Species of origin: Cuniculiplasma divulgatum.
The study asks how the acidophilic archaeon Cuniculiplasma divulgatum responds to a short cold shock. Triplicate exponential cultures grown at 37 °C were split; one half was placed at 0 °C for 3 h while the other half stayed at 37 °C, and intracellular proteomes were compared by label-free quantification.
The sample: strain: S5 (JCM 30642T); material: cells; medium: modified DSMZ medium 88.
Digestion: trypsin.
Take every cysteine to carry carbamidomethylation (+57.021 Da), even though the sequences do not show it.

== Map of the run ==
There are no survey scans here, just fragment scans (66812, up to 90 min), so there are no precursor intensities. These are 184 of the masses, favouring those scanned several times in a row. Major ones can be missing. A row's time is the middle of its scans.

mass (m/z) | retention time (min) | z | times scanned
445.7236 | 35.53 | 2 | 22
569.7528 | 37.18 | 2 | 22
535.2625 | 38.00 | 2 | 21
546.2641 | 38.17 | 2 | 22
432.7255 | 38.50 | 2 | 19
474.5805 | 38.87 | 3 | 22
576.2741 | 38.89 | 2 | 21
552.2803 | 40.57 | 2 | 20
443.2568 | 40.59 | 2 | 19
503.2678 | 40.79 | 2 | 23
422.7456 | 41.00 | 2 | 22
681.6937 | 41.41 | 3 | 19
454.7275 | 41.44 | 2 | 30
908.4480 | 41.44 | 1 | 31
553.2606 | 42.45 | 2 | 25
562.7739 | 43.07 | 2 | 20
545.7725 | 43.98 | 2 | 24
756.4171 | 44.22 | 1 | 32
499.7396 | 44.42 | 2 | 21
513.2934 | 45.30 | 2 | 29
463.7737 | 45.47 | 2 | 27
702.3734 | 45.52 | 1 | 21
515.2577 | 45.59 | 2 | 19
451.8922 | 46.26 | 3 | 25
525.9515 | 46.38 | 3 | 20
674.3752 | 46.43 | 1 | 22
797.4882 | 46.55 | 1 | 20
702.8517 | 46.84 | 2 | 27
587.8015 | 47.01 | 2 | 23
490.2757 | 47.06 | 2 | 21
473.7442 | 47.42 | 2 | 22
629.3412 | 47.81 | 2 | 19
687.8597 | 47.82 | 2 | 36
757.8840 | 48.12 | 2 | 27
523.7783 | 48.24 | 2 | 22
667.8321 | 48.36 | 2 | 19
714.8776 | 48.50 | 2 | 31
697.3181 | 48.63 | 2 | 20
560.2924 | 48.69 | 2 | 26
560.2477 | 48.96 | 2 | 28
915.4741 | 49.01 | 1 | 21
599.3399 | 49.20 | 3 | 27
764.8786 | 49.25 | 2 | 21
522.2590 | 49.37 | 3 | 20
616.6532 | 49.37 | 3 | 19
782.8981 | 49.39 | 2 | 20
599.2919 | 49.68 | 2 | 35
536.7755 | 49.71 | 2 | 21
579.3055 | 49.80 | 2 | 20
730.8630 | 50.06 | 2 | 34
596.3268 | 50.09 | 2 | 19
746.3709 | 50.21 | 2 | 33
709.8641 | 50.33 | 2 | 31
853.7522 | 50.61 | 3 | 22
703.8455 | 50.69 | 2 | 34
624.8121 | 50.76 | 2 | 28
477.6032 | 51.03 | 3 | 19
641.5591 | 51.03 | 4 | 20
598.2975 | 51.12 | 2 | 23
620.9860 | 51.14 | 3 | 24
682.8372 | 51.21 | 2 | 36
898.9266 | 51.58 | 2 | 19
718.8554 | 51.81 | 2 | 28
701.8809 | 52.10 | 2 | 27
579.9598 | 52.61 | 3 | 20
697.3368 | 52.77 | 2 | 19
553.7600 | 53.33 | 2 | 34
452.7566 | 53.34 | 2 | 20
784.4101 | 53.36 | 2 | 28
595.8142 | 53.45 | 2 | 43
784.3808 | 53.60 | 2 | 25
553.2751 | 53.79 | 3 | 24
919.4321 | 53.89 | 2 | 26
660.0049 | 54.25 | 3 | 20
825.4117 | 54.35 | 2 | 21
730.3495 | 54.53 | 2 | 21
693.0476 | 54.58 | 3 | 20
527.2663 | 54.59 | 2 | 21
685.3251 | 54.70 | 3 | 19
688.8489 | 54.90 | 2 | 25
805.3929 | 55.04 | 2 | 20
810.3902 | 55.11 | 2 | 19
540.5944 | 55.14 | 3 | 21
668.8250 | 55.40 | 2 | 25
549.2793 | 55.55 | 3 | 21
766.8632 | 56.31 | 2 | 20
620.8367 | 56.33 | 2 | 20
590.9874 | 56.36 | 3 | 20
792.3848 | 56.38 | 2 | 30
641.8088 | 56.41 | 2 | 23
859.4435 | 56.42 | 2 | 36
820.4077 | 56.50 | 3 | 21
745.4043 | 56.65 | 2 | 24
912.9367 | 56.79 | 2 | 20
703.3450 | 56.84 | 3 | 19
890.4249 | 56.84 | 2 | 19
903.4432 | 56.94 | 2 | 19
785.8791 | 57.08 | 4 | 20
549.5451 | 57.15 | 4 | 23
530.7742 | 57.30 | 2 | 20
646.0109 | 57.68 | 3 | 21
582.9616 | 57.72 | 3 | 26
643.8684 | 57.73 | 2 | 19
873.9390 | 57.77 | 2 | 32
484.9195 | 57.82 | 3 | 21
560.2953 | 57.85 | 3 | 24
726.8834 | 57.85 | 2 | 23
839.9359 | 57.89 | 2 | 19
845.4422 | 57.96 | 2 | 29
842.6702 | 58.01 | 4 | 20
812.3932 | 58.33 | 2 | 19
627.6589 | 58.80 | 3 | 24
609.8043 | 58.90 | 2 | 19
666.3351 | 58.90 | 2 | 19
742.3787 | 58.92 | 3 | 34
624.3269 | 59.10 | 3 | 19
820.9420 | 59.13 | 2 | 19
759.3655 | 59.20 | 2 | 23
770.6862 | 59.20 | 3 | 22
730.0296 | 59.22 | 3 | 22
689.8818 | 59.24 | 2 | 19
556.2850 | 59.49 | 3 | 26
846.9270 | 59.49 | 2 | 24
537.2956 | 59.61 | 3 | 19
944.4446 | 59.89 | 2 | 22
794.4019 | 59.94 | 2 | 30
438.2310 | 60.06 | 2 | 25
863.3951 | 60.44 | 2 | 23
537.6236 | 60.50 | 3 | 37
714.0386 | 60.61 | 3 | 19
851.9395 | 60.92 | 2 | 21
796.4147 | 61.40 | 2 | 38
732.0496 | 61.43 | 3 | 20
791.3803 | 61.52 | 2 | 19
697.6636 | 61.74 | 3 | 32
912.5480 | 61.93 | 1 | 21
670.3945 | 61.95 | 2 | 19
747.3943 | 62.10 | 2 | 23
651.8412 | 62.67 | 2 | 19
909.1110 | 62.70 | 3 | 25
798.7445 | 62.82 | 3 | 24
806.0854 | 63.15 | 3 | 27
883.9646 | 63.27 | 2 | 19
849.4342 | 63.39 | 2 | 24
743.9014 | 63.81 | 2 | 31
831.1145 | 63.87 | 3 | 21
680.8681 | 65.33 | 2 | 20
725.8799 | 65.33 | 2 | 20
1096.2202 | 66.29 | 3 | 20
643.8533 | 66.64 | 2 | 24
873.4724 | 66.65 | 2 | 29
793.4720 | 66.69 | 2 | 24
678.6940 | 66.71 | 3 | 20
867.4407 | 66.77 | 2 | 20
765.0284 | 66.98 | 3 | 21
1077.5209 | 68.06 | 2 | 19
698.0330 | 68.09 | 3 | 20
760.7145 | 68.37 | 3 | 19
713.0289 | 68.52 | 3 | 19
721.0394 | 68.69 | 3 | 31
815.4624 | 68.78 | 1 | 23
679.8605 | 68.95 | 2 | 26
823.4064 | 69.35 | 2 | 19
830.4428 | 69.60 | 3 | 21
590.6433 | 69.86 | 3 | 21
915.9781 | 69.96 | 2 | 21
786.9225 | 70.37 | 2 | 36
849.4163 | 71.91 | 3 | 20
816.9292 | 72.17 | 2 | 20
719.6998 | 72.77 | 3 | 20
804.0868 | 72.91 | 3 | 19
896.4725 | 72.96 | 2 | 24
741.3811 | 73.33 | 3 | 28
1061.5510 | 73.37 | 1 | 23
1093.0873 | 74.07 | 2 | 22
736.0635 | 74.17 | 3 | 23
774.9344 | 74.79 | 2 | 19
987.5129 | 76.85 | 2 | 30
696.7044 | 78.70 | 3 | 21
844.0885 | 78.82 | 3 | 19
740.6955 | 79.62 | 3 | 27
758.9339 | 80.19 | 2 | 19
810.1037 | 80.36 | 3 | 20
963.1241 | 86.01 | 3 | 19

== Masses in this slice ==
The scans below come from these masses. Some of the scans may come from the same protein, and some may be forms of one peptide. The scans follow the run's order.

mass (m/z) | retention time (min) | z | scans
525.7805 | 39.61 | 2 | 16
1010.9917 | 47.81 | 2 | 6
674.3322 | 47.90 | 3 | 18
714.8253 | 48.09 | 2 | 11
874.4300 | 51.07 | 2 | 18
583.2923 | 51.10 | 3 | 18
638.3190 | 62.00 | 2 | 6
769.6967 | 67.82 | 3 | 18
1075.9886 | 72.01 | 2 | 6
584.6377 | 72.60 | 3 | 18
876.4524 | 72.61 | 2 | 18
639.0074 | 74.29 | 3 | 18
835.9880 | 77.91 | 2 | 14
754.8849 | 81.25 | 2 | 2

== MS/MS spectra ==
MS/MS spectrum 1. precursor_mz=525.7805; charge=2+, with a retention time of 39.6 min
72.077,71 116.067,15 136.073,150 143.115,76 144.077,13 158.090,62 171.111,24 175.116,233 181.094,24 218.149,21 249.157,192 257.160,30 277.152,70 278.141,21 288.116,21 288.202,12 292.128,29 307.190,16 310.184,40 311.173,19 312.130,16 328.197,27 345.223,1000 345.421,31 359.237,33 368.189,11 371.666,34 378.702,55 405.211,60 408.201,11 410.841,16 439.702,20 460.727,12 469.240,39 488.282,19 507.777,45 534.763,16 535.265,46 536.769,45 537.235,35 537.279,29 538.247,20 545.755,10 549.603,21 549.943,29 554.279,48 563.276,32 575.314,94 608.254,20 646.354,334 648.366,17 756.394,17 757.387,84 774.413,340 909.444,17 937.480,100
Labelled peaks:
774.413  y(7)
646.354  y(6)
175.116  y(1)
249.157  a(2)
937.480  y(8)
575.314  y(5)
757.387  y(7)-NH3
277.152  b(2)
158.090  y(1)-NH3
405.211  b(3)
378.702  y(7)-H2O^2+
469.240  y(8)^2+
359.237  y(3)
563.276  b(5)
292.128  YQ internal
288.116  ASE internal
488.282  y(4)
756.394  y(7)-H2O
460.727  y(8)-NH3^2+
288.202  y(2)
Possible peptides:
1. IYQASEAIR (almost certain, 99%)

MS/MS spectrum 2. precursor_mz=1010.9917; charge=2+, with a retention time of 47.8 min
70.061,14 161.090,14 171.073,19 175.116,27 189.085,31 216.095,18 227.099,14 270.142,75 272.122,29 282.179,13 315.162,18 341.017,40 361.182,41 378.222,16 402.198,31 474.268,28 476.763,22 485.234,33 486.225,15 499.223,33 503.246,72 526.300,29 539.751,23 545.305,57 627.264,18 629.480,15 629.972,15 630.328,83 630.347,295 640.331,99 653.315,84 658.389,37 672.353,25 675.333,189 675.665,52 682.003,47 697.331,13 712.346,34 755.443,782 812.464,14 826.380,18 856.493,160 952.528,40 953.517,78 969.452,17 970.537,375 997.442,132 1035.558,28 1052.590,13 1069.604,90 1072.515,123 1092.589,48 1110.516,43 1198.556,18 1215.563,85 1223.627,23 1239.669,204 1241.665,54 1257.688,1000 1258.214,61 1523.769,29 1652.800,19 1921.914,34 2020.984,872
Labelled peaks:
2020.984  prec
1092.589  y(10)
1921.914  y(18)
712.346  y(6)
272.122  b(3)
1523.769  y(14)
1035.558  y(9)
1223.627  y(11)
1652.800  y(15)
Possible peptides:
1. VGDPETAQMGPLINHDAQK (highly likely, 90%)

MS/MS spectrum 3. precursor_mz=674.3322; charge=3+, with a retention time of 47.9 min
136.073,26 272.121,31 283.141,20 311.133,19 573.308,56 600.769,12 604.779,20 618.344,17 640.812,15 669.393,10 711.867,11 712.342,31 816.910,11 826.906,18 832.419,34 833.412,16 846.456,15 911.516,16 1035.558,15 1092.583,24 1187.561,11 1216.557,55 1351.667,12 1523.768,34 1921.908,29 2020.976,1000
The same neutral mass as scan 2, in a different charge state and at about the same time. Shared peaks include scan 2's b(3), y(6), y(9), y(10), y(14) and y(18).
Labelled peaks:
2020.976  prec
1523.768  y(14)
272.121  b(3)
712.342  y(6)
1921.908  y(18)
1092.583  y(10)
826.906  y(15)^2+
1035.558  y(9)
1351.667  y(12)
711.867  y(13)^2+
Possible peptides:
1. VGDPETAQMGPLINHDAQK (highly likely, 90%)

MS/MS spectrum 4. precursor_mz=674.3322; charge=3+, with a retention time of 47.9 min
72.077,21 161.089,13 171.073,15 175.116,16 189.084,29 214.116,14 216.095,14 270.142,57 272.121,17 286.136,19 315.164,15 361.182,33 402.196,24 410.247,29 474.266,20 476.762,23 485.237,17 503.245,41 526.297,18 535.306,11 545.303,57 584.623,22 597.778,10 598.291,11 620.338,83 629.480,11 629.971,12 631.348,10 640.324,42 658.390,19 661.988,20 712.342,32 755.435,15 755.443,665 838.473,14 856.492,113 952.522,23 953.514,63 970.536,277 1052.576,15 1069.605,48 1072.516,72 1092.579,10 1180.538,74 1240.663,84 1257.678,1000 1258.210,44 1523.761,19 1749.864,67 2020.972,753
The same precursor as scan 3 and at about the same time. Shared peaks include scan 3's b(3), y(6), y(10) and y(14).
Labelled peaks:
2020.972  prec
1749.864  y(16)
712.342  y(6)
1523.761  y(14)
272.121  b(3)
598.291  y(5)
1092.579  y(10)
Possible peptides:
1. VGDPETAQMGPLINHDAQK (highly likely, 90%)

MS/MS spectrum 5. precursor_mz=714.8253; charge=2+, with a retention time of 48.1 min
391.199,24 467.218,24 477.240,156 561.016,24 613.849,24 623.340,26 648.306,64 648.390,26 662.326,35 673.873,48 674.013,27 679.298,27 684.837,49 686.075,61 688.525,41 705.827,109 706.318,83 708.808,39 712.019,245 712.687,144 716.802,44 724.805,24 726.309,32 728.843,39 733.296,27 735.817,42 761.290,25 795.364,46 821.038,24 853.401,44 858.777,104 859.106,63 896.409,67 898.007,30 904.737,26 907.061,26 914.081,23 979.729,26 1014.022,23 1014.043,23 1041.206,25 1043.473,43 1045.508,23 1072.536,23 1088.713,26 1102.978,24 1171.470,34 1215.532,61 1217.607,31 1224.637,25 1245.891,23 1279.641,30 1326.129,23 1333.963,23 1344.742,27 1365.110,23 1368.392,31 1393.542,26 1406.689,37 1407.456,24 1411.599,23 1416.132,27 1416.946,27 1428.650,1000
Labelled peaks:
1428.650  prec
705.827  prec-H2O^2+
706.318  prec-NH3^2+
896.409  y(7)
648.306  y(5)
1215.532  y(10)
795.364  y(6)
1043.473  y(8)
391.199  y(3)
Possible peptides:
1. VNGDFTFEQSER (highly likely, 90%)

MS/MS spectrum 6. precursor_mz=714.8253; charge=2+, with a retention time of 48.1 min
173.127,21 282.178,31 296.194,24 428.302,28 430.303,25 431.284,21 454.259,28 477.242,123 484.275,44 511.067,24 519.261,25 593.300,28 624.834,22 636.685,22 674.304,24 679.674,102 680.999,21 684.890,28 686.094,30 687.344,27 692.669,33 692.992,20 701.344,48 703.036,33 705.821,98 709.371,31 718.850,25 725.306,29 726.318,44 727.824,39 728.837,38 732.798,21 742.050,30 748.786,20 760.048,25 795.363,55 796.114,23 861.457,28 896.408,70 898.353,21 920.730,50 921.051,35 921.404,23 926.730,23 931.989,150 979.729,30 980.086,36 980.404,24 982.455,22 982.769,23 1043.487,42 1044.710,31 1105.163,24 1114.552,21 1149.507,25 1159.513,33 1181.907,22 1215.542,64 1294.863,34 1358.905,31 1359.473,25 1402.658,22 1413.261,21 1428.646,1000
Same precursor as scan 5 and at about the same time. Shared peaks include that scan's y(6), y(7), y(8) and y(10).
Labelled peaks:
1428.646  prec
705.821  prec-H2O^2+
896.408  y(7)
1215.542  y(10)
795.363  y(6)
1043.487  y(8)
519.261  y(4)
Possible peptides:
1. VNGDFTFEQSER (highly likely, 90%)

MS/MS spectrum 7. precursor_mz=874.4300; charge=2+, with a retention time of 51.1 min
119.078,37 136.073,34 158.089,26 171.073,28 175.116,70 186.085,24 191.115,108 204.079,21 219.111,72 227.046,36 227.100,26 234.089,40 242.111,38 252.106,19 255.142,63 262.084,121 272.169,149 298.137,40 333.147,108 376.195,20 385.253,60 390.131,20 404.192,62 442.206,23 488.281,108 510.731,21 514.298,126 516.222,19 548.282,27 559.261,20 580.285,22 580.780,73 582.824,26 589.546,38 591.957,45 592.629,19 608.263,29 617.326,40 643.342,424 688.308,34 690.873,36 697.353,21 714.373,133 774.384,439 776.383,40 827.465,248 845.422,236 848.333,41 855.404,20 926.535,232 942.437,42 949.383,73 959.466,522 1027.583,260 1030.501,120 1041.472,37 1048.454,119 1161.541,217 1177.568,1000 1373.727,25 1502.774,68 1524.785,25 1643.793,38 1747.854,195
Labelled peaks:
959.466  y(8)-NH3
1747.854  prec
1030.501  y(9)-NH3
1502.774  y(13)
1373.727  y(12)
Possible peptides:
1. NMENVIAESEKENLK (about even, 60%)

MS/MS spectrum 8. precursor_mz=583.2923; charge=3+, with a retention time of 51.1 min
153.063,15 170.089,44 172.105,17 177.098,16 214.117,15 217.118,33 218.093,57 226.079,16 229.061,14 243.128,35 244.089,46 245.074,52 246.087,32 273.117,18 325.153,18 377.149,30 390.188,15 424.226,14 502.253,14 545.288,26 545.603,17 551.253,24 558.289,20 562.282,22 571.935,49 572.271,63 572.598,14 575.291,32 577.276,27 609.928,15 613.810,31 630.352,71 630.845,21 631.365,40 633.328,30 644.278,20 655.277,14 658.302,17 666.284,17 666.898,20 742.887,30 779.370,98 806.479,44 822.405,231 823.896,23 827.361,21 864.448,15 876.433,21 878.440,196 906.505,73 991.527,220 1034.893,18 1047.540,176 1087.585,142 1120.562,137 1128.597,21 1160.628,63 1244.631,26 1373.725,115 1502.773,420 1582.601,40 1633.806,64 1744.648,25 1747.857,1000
Labelled peaks:
1747.857  prec
1502.773  y(13)
1047.540  y(9)
1373.725  y(12)
630.352  y(11)^2+
1633.806  y(14)
1160.628  y(10)
218.093  a(2)
631.365  y(5)
246.087  b(2)
742.887  y(13)-H2O^2+
577.276  prec-H2O^3+
424.226  y(7)^2+
229.061  b(2)-NH3
Possible peptides:
1. NMENVIAESEKENLK (almost certain, 99%)

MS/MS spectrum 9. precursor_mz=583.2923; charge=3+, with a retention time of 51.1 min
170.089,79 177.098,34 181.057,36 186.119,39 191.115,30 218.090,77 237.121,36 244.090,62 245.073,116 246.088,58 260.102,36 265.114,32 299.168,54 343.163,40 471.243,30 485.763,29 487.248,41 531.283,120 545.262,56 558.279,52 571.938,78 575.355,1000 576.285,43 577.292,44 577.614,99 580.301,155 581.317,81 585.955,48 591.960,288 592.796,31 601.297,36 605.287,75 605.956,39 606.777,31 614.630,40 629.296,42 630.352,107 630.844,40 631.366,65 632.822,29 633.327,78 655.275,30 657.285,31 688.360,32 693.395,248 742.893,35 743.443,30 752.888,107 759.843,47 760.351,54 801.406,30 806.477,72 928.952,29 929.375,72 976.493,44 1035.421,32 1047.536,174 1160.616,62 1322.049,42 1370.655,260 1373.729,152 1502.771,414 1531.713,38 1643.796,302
The same precursor as scan 8 and at about the same time. The peaks in common include scan 8's b(2), y(5), y(9), y(10), y(11)^2+, y(12) and y(13).
Labelled peaks:
1502.771  y(13)
1047.536  y(9)
1373.729  y(12)
630.352  y(11)^2+
577.614  prec-NH3^3+
631.366  y(5)
1160.616  y(10)
246.088  b(2)
976.493  y(8)
577.292  prec-H2O^3+
343.163  ENV internal
742.893  y(13)-H2O^2+
Possible peptides:
1. NMENVIAESEKENLK (almost certain, 99%)

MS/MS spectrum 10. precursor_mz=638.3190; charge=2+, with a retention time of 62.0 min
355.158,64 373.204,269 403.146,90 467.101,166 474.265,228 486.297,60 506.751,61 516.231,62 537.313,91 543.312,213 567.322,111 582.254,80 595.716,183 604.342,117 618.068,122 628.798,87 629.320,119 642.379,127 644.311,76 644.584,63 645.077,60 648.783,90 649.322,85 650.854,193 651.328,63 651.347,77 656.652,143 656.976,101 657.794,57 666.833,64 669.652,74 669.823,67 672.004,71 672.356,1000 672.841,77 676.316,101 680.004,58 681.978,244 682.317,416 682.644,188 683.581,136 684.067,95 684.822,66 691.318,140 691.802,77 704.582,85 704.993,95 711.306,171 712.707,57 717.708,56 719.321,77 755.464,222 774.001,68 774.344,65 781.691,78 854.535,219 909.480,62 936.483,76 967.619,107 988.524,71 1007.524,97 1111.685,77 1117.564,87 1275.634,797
Labelled peaks:
1275.634  prec
629.320  b(6)
403.146  b(4)
1117.564  y(9)
988.524  y(8)
516.231  b(5)
Possible peptides:
1. SAEDIIEEIEK (highly likely, 90%)

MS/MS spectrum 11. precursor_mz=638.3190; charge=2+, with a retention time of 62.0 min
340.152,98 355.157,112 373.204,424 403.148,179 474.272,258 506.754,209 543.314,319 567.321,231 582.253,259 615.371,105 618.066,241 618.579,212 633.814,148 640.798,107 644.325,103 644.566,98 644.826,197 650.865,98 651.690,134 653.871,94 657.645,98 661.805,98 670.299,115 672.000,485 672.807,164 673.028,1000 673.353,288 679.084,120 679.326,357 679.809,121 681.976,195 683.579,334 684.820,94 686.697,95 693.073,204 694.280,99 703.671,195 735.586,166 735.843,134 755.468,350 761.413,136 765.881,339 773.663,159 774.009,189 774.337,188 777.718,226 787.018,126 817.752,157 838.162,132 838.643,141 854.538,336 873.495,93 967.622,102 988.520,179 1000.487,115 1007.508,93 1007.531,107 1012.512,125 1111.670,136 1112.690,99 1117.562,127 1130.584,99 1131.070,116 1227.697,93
Same precursor as scan 10 and at about the same time. Shared peaks include scan 10's b(4), y(8) and y(9).
Labelled peaks:
403.148  b(4)
988.520  y(8)
1117.562  y(9)
1000.487  b(9)
873.495  y(7)
Possible peptides:
1. SAEDIIEEIEK (highly likely, 90%)

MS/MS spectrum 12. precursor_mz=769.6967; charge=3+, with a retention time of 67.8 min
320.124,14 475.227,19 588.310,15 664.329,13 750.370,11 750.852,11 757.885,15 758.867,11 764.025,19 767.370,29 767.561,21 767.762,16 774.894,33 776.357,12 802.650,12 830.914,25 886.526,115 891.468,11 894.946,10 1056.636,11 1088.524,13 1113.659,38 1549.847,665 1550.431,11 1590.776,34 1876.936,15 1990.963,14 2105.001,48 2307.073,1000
Labelled peaks:
2307.073  prec
2105.001  y(18)
830.914  y(14)^2+
764.025  prec-NH3^3+
1990.963  y(17)
1088.524  y(19)^2+
894.946  y(15)^2+
Possible peptides:
1. MANDSQFGLASYLFTEDNKR (highly likely, 90%)

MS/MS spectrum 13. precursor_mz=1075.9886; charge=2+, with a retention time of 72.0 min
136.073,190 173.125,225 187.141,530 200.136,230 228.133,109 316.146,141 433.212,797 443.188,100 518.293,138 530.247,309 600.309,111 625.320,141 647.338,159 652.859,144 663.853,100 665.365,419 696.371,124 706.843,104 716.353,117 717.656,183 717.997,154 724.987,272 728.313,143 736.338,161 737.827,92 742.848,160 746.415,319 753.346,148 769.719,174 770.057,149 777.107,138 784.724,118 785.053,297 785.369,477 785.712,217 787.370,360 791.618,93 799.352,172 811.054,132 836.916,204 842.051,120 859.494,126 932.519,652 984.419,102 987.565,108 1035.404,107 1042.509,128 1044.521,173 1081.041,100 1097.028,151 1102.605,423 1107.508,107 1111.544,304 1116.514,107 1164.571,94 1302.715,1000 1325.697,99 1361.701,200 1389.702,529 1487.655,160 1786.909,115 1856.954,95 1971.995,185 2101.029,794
Labelled peaks:
136.073  imm Y
753.346  y(6)
1116.514  y(9)
Possible peptides:
1. MANDSQFGLASYLFTEDNK (about even, 60%)

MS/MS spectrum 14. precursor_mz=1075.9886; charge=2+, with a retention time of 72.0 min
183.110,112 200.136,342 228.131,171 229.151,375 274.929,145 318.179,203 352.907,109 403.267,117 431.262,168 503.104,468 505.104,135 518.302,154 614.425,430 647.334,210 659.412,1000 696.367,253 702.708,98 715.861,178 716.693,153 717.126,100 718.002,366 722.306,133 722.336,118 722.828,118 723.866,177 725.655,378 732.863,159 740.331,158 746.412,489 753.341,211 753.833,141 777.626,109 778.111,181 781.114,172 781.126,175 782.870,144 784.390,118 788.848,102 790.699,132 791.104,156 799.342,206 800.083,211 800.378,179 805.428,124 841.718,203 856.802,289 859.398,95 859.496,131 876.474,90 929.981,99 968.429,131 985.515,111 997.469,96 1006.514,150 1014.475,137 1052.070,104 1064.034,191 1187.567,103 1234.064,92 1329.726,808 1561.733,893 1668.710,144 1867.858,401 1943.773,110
Labelled peaks:
753.341  y(6)
1187.567  y(10)
Possible peptides:
1. MANDSQFGLASYLFTEDNK (about even, 60%)

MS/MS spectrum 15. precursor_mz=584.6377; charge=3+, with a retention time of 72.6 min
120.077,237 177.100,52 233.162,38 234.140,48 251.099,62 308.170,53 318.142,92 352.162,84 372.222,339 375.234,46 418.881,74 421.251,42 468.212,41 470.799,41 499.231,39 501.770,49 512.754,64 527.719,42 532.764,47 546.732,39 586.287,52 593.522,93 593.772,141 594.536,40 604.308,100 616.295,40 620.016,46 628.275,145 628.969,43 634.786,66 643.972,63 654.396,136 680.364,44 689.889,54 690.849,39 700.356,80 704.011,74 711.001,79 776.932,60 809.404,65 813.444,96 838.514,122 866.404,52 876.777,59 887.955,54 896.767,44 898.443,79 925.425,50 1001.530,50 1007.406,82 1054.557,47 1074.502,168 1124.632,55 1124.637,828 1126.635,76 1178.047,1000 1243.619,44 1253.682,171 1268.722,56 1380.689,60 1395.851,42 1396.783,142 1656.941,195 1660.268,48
Labelled peaks:
372.222  y(3)
1253.682  y(11)
628.275  b(5)
813.444  y(7)
352.162  b(3)
700.356  y(6)
1380.689  b(12)
1124.632  y(10)
177.100  a(2)
499.231  b(4)
Possible peptides:
1. GFFFEPTLIDNVPQK (highly likely, 90%)

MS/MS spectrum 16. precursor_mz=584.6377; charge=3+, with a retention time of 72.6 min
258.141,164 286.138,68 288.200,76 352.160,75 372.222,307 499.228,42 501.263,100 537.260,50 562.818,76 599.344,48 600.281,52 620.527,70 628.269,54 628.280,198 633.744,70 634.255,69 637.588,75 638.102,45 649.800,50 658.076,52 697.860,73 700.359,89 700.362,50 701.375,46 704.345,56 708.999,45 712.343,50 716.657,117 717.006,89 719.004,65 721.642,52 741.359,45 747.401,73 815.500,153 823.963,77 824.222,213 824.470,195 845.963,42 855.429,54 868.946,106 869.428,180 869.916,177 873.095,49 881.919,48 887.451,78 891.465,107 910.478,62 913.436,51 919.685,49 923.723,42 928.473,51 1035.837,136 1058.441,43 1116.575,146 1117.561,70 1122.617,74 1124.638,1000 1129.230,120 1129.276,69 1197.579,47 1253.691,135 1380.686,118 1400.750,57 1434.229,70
The same precursor as scan 15 and at about the same time. The peaks in common include that scan's b(3), b(4), b(5), b(12), y(3), y(6), y(10) and y(11).
Labelled peaks:
1124.638  y(10)
372.222  y(3)
628.280  b(5)
258.141  y(2)-NH3
1253.691  y(11)
1380.686  b(12)
562.818  y(10)^2+
352.160  b(3)
1400.750  y(12)
600.281  a(5)
700.362  y(6)
499.228  b(4)
Possible peptides:
1. GFFFEPTLIDNVPQK (highly likely, 90%)

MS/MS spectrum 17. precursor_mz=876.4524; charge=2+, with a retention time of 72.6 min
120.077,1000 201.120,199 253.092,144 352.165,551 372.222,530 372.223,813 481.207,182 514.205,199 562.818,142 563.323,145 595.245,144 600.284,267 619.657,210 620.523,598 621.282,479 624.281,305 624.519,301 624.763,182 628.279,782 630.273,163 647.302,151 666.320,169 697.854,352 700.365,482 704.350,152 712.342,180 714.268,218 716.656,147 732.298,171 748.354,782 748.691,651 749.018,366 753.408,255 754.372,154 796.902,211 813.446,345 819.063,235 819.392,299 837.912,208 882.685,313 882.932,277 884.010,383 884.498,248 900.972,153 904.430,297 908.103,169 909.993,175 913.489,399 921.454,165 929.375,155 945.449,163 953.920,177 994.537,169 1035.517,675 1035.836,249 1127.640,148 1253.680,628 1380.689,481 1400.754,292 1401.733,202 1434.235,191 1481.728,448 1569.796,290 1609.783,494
Same neutral mass as scan 15, at another charge and at about the same time. Recurring here: that scan's b(3), b(5), b(12), y(3), y(6), y(7) and y(11).
Labelled peaks:
372.223  y(3)
628.279  b(5)
1253.680  y(11)
352.165  b(3)
700.365  y(6)
1380.689  b(12)
813.446  y(7)
1400.754  y(12)
600.284  a(5)
921.454  b(8)-H2O
563.323  y(10)^2+ 13C
562.818  y(10)^2+
Possible peptides:
1. GFFFEPTLIDNVPQK (highly likely, 90%)

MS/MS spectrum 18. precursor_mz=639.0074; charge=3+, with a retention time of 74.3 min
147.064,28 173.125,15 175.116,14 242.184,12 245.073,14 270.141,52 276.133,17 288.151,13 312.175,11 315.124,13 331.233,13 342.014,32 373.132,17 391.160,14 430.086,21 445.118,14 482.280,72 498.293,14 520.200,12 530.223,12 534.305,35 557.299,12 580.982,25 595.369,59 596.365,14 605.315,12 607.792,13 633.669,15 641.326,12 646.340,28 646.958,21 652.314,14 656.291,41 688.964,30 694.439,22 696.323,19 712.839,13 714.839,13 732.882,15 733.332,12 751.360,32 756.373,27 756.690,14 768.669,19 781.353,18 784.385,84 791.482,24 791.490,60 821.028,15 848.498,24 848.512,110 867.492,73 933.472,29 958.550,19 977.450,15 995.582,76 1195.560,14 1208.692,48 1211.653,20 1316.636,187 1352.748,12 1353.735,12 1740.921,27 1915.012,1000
Labelled peaks:
1915.012  prec
848.512  y(8)
995.582  y(9)
482.280  y(4)
791.490  y(7)
595.369  y(5)
270.141  b(3)-H2O
1740.921  b(16)
694.439  y(6)
498.293  y(9)^2+
175.116  y(1)
288.151  b(3)
1352.748  y(12)
312.175  y(2)
Possible peptides:
1. SSIFQDEIFGPVLGIHR (almost certain, 99%)

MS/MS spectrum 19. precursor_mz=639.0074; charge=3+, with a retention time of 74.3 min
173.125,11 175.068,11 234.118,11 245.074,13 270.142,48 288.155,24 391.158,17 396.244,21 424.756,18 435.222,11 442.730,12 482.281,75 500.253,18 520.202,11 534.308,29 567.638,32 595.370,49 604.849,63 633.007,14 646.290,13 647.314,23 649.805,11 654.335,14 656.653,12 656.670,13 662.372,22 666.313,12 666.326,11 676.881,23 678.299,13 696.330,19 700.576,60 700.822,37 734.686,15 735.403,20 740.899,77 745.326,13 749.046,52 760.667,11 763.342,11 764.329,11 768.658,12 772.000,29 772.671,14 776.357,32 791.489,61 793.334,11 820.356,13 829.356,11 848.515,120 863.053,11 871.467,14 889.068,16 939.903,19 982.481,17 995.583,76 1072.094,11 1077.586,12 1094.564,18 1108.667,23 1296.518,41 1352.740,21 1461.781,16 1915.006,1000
The same precursor as scan 18 and at about the same time. Recurring here: scan 18's b(3), y(4), y(5), y(7), y(8), y(9) and y(12).
Labelled peaks:
1915.006  prec
848.515  y(8)
740.899  y(13)^2+
995.583  y(9)
482.281  y(4)
791.489  y(7)
595.370  y(5)
270.142  b(3)-H2O
288.155  b(3)
676.881  y(12)^2+
1108.667  y(10)
1352.740  y(12)
396.244  y(7)^2+
424.756  y(8)^2+
633.007  prec-H2O^3+
678.299  b(6)
175.068  b(2)
435.222  b(4)
520.202  FQDE internal
Possible peptides:
1. SSIFQDEIFGPVLGIHR (almost certain, 99%)

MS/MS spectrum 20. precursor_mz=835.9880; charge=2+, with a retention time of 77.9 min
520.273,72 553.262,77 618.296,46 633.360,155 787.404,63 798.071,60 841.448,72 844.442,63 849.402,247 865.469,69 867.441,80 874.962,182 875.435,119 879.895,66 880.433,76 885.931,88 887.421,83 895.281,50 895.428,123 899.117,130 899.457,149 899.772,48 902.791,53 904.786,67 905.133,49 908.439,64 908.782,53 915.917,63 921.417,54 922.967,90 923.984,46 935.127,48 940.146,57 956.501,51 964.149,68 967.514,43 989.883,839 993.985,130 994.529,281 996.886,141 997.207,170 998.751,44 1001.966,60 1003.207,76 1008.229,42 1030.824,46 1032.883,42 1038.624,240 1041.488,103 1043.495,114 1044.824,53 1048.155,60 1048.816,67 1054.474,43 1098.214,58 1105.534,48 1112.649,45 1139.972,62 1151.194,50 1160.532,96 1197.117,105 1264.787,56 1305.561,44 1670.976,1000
Labelled peaks:
1670.976  prec
1038.624  y(9)
633.360  b(6)
520.273  b(5)
1264.787  y(11)
Possible peptides:
1. TAAYLIPLIQLTEPK (about even, 60%)

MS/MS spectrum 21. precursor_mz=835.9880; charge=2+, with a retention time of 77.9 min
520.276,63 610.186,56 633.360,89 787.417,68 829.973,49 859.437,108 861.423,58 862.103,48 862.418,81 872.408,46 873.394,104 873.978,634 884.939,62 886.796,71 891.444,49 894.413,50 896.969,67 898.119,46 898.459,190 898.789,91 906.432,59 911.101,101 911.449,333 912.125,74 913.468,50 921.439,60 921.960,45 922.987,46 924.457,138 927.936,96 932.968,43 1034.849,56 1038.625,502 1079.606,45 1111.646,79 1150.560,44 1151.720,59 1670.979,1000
Labelled peaks:
1670.979  prec
1038.625  y(9)
633.360  b(6)
520.276  b(5)
1151.720  y(10)
Possible peptides:
1. TAAYLIPLIQLTEPK (about even, 60%)

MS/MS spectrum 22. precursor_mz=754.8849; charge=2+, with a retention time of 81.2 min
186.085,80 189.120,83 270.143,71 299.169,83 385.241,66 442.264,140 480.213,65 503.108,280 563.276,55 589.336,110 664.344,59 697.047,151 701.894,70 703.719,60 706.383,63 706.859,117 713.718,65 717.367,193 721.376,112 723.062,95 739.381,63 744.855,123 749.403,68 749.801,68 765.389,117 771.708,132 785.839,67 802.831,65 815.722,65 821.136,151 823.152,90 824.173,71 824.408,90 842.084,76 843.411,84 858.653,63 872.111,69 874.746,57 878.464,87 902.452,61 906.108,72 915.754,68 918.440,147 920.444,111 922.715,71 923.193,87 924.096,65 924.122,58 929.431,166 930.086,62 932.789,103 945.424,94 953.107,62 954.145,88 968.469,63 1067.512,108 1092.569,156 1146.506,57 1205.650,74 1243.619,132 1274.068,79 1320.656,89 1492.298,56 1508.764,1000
Compared with scan 18, this peptide measures about 406.25 Da lighter. Shifted by that mass: that scan's y(5) to 189.120 (y(2) here), y(7) to 385.241 (y(4) here), y(8) to 442.264 (y(5) here), y(9) to 589.336 (y(6) here).
Labelled peaks:
1508.764  prec
442.264  y(5)
920.444  b(8)
589.336  y(6)
1067.512  b(9)
1320.656  b(12)
189.120  y(2)
270.143  b(3)-H2O
385.241  y(4)
563.276  b(5)
Possible peptides:
1. SSIFQDEIFGPVLG (more likely than not, 80%)

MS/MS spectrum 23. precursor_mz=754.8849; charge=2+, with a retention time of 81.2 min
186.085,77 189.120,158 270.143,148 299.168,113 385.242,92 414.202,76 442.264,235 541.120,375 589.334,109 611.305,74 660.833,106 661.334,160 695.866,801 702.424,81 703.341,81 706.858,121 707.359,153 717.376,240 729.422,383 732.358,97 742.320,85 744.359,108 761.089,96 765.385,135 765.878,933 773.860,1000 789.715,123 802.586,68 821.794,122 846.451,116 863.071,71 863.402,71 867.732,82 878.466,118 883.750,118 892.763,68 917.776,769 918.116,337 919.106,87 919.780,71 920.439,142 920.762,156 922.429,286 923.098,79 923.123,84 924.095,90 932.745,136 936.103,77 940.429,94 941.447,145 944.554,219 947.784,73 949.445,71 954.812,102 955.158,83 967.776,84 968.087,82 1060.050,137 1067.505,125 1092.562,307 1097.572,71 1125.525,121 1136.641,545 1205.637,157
Relative to scan 18, this peptide measures about 406.25 Da lighter. Shifted by that mass: that scan's y(5) to 189.120 (y(2) here), y(7) to 385.242 (y(4) here), y(8) to 442.264 (y(5) here), y(9) to 589.334 (y(6) here).
Labelled peaks:
442.264  y(5)
189.120  y(2)
270.143  b(3)-H2O
920.439  b(8)
1067.505  b(9)
589.334  y(6)
385.242  y(4)
702.424  y(7)
Possible peptides:
1. SSIFQDEIFGPVLG (highly likely, 90%)

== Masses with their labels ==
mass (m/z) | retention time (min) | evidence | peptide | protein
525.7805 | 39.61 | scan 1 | IYQASEAIR | Lactaldehyde dehydrogenase/glycolaldehyde dehydrogenase (A0A1N5VA40)
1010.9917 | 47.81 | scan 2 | VGDPETAQMGPLINHDAQK | Lactaldehyde dehydrogenase/glycolaldehyde dehydrogenase (A0A1N5VA40)
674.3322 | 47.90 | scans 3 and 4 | VGDPETAQMGPLINHDAQK | Lactaldehyde dehydrogenase/glycolaldehyde dehydrogenase (A0A1N5VA40)
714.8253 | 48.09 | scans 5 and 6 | VNGDFTFEQSER | A-type Na(+),H(+)-transporting-ATP synthase subunit E (A0A1N5S1M2)
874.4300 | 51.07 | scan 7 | NMENVIAESEKENLK (uncertain) | Lactaldehyde dehydrogenase/glycolaldehyde dehydrogenase (A0A1N5VA40), if the peptide is right
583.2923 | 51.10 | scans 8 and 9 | NMENVIAESEKENLK | Lactaldehyde dehydrogenase/glycolaldehyde dehydrogenase (A0A1N5VA40)
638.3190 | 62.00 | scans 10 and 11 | SAEDIIEEIEK | A-type Na(+),H(+)-transporting-ATP synthase subunit E (A0A1N5S1M2)
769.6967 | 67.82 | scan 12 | MANDSQFGLASYLFTEDNKR | Lactaldehyde dehydrogenase/glycolaldehyde dehydrogenase (A0A1N5VA40)
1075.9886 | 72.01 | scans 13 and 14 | MANDSQFGLASYLFTEDNK (uncertain) | Lactaldehyde dehydrogenase/glycolaldehyde dehydrogenase (A0A1N5VA40), if the peptide is right
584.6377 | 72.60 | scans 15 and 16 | GFFFEPTLIDNVPQK | Lactaldehyde dehydrogenase/glycolaldehyde dehydrogenase (A0A1N5VA40)
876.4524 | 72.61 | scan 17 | GFFFEPTLIDNVPQK | Lactaldehyde dehydrogenase/glycolaldehyde dehydrogenase (A0A1N5VA40)
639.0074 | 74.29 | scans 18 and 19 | SSIFQDEIFGPVLGIHR | Lactaldehyde dehydrogenase/glycolaldehyde dehydrogenase (A0A1N5VA40)
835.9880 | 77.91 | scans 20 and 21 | TAAYLIPLIQLTEPK (uncertain) | Superfamily II DNA and RNA helicase (A0A1N5VSY6), if the peptide is right
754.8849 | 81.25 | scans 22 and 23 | SSIFQDEIFGPVLG | Lactaldehyde dehydrogenase/glycolaldehyde dehydrogenase (A0A1N5VA40)

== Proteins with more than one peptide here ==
- Scans 1, 2, 3, 4, 8, 9, 12, 15, 16, 17, 18, 19 and 23: 7 peptides of Lactaldehyde dehydrogenase/glycolaldehyde dehydrogenase (CSP5_1304, A0A1N5VA40). These scans cover residues 308-341, 358-389 and 399-427 of its 488 residues. Scans 7, 13, 14 and 22 may belong here too.
- Scans 5, 6, 10 and 11: 2 peptides of A-type Na(+),H(+)-transporting-ATP synthase subunit E (CPM_0035, A0A1N5S1M2). These scans cover residues 2-12 and 136-147 of its 189 residues.